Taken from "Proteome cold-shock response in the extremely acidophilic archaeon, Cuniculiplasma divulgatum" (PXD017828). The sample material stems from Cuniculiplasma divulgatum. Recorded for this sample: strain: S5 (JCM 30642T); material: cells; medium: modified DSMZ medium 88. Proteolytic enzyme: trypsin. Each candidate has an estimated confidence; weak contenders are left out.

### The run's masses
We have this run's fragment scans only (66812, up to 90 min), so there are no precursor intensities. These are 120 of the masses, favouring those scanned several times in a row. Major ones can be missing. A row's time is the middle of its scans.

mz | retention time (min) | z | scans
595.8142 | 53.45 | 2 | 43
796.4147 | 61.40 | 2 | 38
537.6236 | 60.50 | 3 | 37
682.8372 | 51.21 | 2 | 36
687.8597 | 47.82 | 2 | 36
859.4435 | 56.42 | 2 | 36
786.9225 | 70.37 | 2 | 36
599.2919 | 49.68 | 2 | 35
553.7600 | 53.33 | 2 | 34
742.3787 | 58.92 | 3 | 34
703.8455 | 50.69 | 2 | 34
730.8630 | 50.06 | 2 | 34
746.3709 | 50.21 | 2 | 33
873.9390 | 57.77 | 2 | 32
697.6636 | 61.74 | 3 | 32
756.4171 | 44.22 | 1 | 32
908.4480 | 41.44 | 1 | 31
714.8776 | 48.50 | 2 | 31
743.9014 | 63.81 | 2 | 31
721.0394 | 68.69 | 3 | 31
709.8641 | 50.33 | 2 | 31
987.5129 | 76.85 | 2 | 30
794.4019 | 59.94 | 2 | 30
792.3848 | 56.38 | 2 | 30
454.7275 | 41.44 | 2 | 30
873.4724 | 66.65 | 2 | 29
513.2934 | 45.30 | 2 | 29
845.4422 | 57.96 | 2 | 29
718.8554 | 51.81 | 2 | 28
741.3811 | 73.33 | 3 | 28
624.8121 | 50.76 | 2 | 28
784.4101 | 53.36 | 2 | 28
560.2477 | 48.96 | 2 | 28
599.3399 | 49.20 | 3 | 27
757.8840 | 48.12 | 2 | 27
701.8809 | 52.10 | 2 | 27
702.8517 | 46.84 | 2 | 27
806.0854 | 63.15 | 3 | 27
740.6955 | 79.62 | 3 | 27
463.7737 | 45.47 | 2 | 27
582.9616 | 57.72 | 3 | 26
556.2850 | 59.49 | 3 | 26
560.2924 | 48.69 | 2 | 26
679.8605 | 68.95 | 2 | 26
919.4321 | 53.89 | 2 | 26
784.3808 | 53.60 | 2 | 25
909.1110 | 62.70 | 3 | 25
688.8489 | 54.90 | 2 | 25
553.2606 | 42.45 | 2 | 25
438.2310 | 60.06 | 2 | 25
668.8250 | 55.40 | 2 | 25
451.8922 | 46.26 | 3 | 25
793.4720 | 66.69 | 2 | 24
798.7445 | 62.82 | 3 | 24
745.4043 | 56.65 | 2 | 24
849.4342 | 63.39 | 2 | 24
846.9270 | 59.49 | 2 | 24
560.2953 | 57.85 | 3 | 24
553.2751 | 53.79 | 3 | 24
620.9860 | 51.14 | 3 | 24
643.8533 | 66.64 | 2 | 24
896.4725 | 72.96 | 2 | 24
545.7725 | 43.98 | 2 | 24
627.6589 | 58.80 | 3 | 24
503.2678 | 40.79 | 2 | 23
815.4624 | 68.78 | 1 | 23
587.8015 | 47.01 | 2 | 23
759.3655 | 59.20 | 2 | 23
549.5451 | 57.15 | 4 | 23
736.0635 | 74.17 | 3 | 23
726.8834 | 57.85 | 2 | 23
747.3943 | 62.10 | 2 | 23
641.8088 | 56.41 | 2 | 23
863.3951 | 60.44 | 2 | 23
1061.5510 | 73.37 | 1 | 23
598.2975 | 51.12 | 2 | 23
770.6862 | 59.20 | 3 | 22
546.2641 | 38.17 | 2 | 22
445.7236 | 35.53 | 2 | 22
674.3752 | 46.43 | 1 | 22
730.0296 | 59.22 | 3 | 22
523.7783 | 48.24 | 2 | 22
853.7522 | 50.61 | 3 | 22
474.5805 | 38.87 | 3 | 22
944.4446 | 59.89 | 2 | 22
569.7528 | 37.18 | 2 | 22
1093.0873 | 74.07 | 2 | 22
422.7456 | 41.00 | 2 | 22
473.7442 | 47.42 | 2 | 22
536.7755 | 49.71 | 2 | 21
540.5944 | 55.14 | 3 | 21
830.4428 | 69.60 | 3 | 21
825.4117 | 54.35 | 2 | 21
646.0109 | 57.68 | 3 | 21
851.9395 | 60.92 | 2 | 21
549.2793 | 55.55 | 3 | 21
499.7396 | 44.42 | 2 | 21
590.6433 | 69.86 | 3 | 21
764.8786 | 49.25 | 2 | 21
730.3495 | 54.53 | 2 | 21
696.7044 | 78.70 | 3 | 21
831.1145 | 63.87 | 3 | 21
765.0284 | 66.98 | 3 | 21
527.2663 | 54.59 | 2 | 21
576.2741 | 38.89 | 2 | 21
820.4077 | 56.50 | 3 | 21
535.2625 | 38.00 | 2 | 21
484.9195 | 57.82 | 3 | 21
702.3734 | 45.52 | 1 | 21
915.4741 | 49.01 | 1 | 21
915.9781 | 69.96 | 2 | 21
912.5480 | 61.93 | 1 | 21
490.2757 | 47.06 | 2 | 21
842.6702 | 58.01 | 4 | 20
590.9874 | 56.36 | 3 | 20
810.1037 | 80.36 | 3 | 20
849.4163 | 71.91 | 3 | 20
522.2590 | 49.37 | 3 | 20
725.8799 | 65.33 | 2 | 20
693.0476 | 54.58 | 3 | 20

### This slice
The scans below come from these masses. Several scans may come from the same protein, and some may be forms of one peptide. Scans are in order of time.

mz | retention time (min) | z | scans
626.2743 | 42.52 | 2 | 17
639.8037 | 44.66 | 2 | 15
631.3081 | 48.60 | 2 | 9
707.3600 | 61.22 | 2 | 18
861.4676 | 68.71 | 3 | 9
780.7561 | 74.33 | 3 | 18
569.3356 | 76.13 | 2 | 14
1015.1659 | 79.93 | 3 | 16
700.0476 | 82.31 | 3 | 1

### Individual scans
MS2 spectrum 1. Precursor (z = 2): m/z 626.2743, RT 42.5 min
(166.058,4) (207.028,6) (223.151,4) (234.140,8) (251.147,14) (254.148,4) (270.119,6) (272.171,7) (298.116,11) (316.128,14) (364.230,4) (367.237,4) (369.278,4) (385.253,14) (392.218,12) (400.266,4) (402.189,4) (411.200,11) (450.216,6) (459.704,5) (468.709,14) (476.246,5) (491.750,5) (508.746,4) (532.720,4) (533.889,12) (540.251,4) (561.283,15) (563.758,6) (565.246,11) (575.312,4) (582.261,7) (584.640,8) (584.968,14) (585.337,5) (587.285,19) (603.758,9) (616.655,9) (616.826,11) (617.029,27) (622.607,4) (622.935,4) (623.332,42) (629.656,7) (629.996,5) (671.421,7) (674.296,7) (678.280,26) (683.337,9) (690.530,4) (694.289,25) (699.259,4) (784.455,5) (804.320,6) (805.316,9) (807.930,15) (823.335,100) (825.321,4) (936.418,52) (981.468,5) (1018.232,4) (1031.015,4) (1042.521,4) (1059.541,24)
Identified fragments:
| m/z | ion |
|---|---|
| 234.14 | y2 |
| 298.12 | b2-H2O |
| 316.13 | b2 |
| 411.20 | b3-H2O |
| 450.22 | y4 |
| 459.70 | y8-H2O 2+ |
| 468.71 | y8 2+ |
| 540.25 | b4-H2O |
| 565.25 | y5 |
| 694.29 | y6 |
| 805.32 | y7-H2O |
| 823.34 | y7 |
| 936.42 | y8 |
What it could be: {"EWIEEDSESK": "confident"}

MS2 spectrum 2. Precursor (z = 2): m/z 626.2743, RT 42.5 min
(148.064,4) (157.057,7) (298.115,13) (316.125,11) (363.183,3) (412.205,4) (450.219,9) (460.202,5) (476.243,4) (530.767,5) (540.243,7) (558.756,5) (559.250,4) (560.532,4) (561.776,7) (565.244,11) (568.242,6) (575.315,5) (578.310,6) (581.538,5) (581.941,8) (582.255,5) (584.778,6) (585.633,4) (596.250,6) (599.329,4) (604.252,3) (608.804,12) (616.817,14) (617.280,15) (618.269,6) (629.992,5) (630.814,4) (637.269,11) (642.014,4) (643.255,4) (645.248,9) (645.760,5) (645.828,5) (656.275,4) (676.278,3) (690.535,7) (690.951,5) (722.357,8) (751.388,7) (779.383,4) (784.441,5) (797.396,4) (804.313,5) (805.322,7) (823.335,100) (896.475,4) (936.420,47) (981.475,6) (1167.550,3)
Same precursor as scan 1 and at about the same time. Recurring here: that scan's b2, y4, y5, y7 and y8.
Identified fragments:
| m/z | ion |
|---|---|
| 298.12 | b2-H2O |
| 316.13 | b2 |
| 363.18 | y3 |
| 450.22 | y4 |
| 460.20 | y8-NH3 2+ |
| 540.24 | b4-H2O |
| 565.24 | y5 |
| 676.28 | y6-H2O |
| 805.32 | y7-H2O |
| 823.34 | y7 |
| 936.42 | y8 |
What it could be: {"EWIEEDSESK": "confident"}

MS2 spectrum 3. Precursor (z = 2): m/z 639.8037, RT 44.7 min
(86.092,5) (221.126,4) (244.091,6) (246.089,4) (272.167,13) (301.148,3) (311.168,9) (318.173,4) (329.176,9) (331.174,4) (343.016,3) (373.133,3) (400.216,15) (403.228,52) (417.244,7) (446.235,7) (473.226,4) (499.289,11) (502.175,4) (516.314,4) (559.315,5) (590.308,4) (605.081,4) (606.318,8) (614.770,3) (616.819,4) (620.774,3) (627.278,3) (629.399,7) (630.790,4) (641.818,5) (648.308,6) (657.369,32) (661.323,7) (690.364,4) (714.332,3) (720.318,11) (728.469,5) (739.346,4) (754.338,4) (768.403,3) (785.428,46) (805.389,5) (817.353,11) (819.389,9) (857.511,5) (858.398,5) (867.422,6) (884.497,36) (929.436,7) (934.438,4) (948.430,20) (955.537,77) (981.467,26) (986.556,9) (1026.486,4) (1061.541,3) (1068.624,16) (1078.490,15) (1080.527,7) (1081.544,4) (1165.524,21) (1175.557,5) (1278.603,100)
Identified fragments:
| m/z | ion |
|---|---|
| 446.24 | y4 |
| 559.32 | y5 |
| 630.79 | precursor-H2O 2+ |
| 690.36 | y6 |
| 805.39 | y7 |
| 934.44 | y8 |
| 1078.49 | y10 |
| 1165.52 | y11 |
| 1278.60 | precursor |
What it could be: {"ISGSEDMIAEAR": "fairly confident"}

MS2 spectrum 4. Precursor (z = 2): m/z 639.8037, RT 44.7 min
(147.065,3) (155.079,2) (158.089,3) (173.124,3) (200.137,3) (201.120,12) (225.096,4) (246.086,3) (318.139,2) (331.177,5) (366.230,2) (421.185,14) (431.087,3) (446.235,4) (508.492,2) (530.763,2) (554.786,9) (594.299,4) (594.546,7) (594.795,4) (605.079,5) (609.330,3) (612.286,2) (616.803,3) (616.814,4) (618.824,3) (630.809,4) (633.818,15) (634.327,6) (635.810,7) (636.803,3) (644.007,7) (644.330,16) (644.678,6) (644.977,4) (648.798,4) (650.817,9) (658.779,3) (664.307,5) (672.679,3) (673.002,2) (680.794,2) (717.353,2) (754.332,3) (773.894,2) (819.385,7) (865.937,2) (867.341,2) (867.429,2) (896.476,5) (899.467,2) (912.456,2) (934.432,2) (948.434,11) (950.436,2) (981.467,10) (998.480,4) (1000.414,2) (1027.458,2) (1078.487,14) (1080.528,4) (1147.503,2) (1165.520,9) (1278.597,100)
The same precursor as scan 3 and at about the same time. Recurring here: that scan's y4, y8, y10 and y11.
Identified fragments:
| m/z | ion |
|---|---|
| 158.09 | y1-NH3 |
| 201.12 | b2 |
| 446.24 | y4 |
| 630.81 | precursor-H2O 2+ |
| 934.43 | y8 |
| 1078.49 | y10 |
| 1147.50 | y11-H2O |
| 1165.52 | y11 |
| 1278.60 | precursor |
What it could be: {"ISGSEDMIAEAR": "fairly confident"}

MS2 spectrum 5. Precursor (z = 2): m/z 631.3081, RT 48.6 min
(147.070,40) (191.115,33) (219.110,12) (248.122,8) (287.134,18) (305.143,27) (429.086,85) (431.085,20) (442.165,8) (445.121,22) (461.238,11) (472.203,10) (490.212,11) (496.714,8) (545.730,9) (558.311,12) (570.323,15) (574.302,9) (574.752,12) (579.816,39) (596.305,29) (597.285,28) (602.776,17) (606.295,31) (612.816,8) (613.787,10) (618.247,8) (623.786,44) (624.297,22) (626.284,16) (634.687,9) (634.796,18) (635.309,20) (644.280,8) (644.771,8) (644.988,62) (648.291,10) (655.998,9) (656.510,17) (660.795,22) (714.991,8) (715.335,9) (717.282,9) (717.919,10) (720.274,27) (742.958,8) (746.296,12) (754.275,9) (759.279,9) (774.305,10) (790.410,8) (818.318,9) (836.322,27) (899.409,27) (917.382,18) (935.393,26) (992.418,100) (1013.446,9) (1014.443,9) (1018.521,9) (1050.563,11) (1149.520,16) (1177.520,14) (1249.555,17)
Identified fragments:
| m/z | ion |
|---|---|
| 472.20 | b4 |
| 790.41 | y7 |
| 1018.52 | y9 |
What it could be: {"ENEVIIDMNGK": "tentative"}

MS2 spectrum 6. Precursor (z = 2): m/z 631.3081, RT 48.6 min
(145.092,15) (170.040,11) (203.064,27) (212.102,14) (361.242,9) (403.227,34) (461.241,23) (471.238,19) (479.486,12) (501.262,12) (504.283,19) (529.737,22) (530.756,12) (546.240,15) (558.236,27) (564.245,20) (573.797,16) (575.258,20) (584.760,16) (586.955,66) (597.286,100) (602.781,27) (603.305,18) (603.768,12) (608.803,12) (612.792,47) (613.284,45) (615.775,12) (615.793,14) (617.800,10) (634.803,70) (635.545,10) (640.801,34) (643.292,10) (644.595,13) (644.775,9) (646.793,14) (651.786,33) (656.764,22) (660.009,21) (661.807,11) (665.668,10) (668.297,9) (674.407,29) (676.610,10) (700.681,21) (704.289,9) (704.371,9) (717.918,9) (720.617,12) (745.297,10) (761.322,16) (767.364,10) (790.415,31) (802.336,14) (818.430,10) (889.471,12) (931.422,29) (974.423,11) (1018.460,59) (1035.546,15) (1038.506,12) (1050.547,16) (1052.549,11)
Identified fragments:
| m/z | ion |
|---|---|
| 501.26 | y9-NH3 2+ |
| 546.24 | y5-H2O |
| 564.25 | y5 |
| 790.42 | y7 |
| 889.47 | y8 |
What it could be: {"ENEVIIDMNGK": "fairly confident"}

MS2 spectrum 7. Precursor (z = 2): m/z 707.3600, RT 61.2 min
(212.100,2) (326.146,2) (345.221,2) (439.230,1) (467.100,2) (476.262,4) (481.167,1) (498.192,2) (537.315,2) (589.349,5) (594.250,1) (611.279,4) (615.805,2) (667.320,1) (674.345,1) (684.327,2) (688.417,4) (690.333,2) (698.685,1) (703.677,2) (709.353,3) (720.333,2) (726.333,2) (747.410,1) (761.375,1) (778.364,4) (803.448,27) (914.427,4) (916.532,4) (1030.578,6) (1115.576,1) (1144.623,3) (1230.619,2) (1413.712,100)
Identified fragments:
| m/z | ion |
|---|---|
| 326.15 | internal-PNN |
| 345.22 | y3 |
| 439.23 | internal-PNNI |
| 476.26 | y4 |
| 481.17 | b5-NH3 |
| 498.19 | b5 |
| 589.35 | y5 |
| 594.25 | b6-NH3 |
| 611.28 | b6 |
| 688.42 | y6 |
| 803.45 | y7 |
| 916.53 | y8 |
| 1030.58 | y9 |
| 1144.62 | y10 |
| 1413.71 | precursor |
What it could be: {"GDPNNIDVIMGIR": "confident"}

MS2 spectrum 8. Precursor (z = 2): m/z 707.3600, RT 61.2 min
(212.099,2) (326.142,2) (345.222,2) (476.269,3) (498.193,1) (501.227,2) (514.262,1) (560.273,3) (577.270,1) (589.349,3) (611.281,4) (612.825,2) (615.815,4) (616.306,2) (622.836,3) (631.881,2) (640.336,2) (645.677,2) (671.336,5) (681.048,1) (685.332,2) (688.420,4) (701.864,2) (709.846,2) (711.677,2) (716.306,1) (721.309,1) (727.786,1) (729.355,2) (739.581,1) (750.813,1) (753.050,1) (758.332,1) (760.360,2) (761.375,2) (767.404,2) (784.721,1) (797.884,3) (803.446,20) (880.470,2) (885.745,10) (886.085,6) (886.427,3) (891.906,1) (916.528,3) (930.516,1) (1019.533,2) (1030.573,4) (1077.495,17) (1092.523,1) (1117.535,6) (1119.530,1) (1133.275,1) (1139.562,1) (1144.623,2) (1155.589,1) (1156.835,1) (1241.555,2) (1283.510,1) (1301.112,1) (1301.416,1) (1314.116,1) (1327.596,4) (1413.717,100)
Same precursor as scan 7 and at about the same time. Recurring here: that scan's y3, y4, y5, y6, y7, y8, y9 and y10.
Identified fragments:
| m/z | ion |
|---|---|
| 345.22 | y3 |
| 476.27 | y4 |
| 498.19 | b5 |
| 589.35 | y5 |
| 611.28 | b6 |
| 612.83 | y11-NH3 2+ |
| 688.42 | y6 |
| 803.45 | y7 |
| 916.53 | y8 |
| 1030.57 | y9 |
| 1144.62 | y10 |
| 1413.72 | precursor |
What it could be: {"GDPNNIDVIMGIR": "confident"}

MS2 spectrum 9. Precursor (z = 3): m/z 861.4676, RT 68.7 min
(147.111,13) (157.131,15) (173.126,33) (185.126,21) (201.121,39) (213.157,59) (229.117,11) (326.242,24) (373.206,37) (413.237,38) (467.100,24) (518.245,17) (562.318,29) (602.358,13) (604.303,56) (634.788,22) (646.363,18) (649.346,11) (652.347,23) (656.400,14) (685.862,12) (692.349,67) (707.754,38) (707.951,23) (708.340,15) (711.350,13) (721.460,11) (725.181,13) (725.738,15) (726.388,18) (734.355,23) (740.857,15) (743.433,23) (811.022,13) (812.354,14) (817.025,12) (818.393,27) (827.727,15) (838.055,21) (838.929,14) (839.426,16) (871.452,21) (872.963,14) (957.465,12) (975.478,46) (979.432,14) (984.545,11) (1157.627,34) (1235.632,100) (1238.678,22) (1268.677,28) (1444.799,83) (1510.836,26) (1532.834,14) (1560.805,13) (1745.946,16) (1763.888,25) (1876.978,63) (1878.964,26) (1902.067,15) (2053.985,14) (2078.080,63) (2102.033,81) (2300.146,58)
Identified fragments: none
What it could be: none found

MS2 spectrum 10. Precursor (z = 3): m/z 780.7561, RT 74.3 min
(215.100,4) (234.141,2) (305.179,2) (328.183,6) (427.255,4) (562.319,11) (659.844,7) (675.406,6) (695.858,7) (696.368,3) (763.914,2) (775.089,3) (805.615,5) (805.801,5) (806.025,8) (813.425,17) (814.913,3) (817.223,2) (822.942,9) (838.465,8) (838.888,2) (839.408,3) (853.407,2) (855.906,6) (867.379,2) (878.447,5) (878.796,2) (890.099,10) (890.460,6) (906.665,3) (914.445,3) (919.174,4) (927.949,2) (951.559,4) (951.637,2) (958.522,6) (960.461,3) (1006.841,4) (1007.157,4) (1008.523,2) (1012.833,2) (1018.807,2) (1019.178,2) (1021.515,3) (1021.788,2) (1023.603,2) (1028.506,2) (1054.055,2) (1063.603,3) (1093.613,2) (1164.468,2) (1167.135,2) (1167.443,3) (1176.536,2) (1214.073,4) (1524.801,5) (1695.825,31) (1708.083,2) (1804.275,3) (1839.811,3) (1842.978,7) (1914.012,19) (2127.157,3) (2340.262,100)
Identified fragments:
| m/z | ion |
|---|---|
| 215.10 | b2 |
| 234.14 | y2 |
| 305.18 | y3 |
| 328.18 | b3 |
| 427.26 | b4 |
| 562.32 | y6 |
| 659.84 | b14 2+ |
| 675.41 | y7 |
| 775.09 | precursor-NH3 3+ |
| 838.47 | y8 |
| 951.56 | y9 |
| 1054.06 | b22 2+ |
| 1063.60 | y22 2+ |
| 1093.61 | y11 |
| 1842.98 | y19 |
| 1914.01 | y20 |
| 2340.26 | precursor |
What it could be: {"DVLVAGAGDHALQAALYLGTVASK": "confident"}

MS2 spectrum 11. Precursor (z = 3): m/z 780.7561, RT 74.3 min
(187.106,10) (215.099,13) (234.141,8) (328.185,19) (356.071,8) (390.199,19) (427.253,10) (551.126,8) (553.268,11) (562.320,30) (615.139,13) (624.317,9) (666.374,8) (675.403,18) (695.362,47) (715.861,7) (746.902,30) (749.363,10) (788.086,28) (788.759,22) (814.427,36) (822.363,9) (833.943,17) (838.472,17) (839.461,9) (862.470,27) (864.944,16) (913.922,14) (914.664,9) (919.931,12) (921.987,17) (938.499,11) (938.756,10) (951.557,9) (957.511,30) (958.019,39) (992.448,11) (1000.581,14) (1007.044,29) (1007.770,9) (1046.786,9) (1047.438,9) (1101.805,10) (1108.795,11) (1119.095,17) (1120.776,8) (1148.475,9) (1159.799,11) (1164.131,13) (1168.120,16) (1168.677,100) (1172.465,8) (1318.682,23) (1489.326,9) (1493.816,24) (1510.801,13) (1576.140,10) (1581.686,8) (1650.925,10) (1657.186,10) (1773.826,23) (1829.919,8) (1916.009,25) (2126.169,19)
The same precursor as scan 10 and at about the same time. Recurring here: scan 10's b2, b3, b4, y2, y6, y7, y8 and y9.
Identified fragments:
| m/z | ion |
|---|---|
| 187.11 | a2 |
| 215.10 | b2 |
| 234.14 | y2 |
| 328.19 | b3 |
| 427.25 | b4 |
| 562.32 | y6 |
| 624.32 | b13 2+ |
| 675.40 | y7 |
| 695.36 | b15 2+ |
| 838.47 | y8 |
| 921.99 | y19 2+ |
| 951.56 | y9 |
| 957.51 | y20 2+ |
| 958.02 | y20 2+ M+1 |
| 1007.04 | y21 2+ |
| 1318.68 | b14 |
| 2126.17 | y22 |
What it could be: {"DVLVAGAGDHALQAALYLGTVASK": "fairly confident"}

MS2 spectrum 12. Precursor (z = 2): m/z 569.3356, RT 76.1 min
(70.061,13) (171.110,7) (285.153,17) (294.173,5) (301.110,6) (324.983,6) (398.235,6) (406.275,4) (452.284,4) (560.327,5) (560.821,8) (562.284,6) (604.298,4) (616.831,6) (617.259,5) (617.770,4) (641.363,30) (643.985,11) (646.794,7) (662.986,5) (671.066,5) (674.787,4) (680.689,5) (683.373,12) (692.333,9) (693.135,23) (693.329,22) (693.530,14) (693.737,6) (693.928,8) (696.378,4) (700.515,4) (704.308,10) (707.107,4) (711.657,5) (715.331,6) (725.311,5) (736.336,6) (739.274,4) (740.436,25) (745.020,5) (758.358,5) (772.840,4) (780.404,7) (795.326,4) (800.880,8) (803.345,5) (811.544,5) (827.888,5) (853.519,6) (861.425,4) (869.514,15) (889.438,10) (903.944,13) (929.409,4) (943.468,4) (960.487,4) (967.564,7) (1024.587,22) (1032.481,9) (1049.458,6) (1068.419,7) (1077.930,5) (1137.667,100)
Identified fragments:
| m/z | ion |
|---|---|
| 171.11 | b2 |
| 285.15 | b3 |
| 398.24 | b4 |
| 560.33 | precursor-H2O 2+ |
| 560.82 | precursor-NH3 2+ |
| 641.36 | y5 |
| 740.44 | y6 |
| 853.52 | y7 |
| 967.56 | y8 |
| 1024.59 | y9 |
| 1137.67 | precursor |
What it could be: {"LGNLVLSFFK": "confident"}

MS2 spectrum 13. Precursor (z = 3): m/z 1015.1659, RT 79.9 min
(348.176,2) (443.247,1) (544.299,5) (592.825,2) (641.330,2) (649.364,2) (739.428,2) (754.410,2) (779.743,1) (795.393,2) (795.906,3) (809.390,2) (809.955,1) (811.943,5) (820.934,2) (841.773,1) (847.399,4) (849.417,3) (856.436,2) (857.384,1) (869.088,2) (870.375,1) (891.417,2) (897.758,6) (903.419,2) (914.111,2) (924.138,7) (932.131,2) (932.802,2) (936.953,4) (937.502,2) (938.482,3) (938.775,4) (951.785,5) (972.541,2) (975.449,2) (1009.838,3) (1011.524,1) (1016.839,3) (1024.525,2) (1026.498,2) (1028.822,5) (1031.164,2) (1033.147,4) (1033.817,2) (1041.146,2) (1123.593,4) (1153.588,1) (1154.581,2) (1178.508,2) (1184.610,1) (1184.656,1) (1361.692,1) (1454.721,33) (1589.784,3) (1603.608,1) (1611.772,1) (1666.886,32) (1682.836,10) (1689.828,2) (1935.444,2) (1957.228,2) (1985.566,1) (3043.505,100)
Identified fragments:
| m/z | ion |
|---|---|
| 641.33 | b7 |
| 754.41 | b8 |
| 809.39 | y15 2+ |
| 937.50 | y9 |
| 938.48 | b10-H2O |
| 1024.53 | y10 |
| 1153.59 | y11 |
| 1184.61 | b12 |
| 1454.72 | y14 |
| 1589.78 | b15 |
| 3043.51 | precursor |
What it could be: {"DIGGQGLLTTDIQNYPGFESISGFDLASK": "fairly confident"}

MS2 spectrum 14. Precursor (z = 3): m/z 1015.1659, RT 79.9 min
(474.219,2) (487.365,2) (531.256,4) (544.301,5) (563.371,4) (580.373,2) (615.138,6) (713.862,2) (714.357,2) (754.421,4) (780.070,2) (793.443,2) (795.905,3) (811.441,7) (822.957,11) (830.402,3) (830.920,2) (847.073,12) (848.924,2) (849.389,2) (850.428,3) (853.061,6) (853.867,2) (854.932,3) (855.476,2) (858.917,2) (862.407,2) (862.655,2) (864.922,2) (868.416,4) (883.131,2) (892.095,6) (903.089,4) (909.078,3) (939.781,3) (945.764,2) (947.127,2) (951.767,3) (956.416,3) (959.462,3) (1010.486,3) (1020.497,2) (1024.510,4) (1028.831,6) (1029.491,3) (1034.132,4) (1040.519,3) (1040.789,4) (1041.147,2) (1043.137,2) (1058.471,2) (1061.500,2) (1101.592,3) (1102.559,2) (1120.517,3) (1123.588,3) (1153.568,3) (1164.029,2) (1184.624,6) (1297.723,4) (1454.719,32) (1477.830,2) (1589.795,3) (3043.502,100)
Same precursor as scan 13 and at about the same time. The peaks in common include that scan's b8, b12, b15, y11 and y14.
Identified fragments:
| m/z | ion |
|---|---|
| 754.42 | b8 |
| 855.48 | b9 |
| 1153.57 | y11 |
| 1184.62 | b12 |
| 1454.72 | y14 |
| 1589.80 | b15 |
| 3043.50 | precursor |
What it could be: {"DIGGQGLLTTDIQNYPGFESISGFDLASK": "tentative"}

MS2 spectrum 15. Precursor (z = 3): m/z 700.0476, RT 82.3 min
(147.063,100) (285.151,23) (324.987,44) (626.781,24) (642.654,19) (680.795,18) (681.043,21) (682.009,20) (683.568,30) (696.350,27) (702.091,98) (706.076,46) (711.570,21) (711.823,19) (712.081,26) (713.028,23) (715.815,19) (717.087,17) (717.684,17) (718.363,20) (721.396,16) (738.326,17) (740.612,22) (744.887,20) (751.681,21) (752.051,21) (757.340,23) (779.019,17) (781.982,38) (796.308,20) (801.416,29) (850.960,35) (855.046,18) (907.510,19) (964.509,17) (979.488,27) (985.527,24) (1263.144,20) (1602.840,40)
Identified fragments:
| m/z | ion |
|---|---|
| 285.15 | b3 |
| 721.40 | y6 |
| 744.89 | y12 2+ |
| 801.42 | y13 2+ |
| 850.96 | y14 2+ |
| 907.51 | y15 2+ |
| 964.51 | y16 2+ |
| 979.49 | y8 |
What it could be: {"LGNLVLSFFKEEGFITQR": "fairly confident"}

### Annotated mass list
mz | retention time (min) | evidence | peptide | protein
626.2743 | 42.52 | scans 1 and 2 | EWIEEDSESK | Uncharacterized protein (A0A1N5UVZ9)
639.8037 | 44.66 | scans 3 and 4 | ISGSEDMIAEAR | Thioredoxin reductase (A0A1N5UAX4)
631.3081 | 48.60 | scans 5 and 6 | ENEVIIDMNGK | Thioredoxin reductase (A0A1N5UAX4)
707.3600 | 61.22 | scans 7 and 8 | GDPNNIDVIMGIR | Uncharacterized protein (A0A1N5UVZ9)
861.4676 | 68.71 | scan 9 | unknown | -
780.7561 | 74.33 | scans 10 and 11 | DVLVAGAGDHALQAALYLGTVASK | Thioredoxin reductase (A0A1N5UAX4)
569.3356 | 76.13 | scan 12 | LGNLVLSFFK | Uncharacterized protein (A0A1N5UVZ9)
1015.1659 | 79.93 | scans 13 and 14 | DIGGQGLLTTDIQNYPGFESISGFDLASK | Thioredoxin reductase (A0A1N5UAX4)
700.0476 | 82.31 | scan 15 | LGNLVLSFFKEEGFITQR | Uncharacterized protein (A0A1N5UVZ9)

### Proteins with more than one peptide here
- Scans 1, 2, 7, 8, 12 and 15: 4 peptides of Uncharacterized protein (CPM_1139, A0A1N5UVZ9). These scans cover residues 18-35 and 68-90 of its 130 residues.
- Scans 3, 4, 6, 10, 11 and 13: 4 peptides of Thioredoxin reductase (CPM_0858, A0A1N5UAX4). These scans cover residues 34-62, 142-165, 175-186 and 250-260 of its 324 residues. Scans 5 and 14 may belong here too.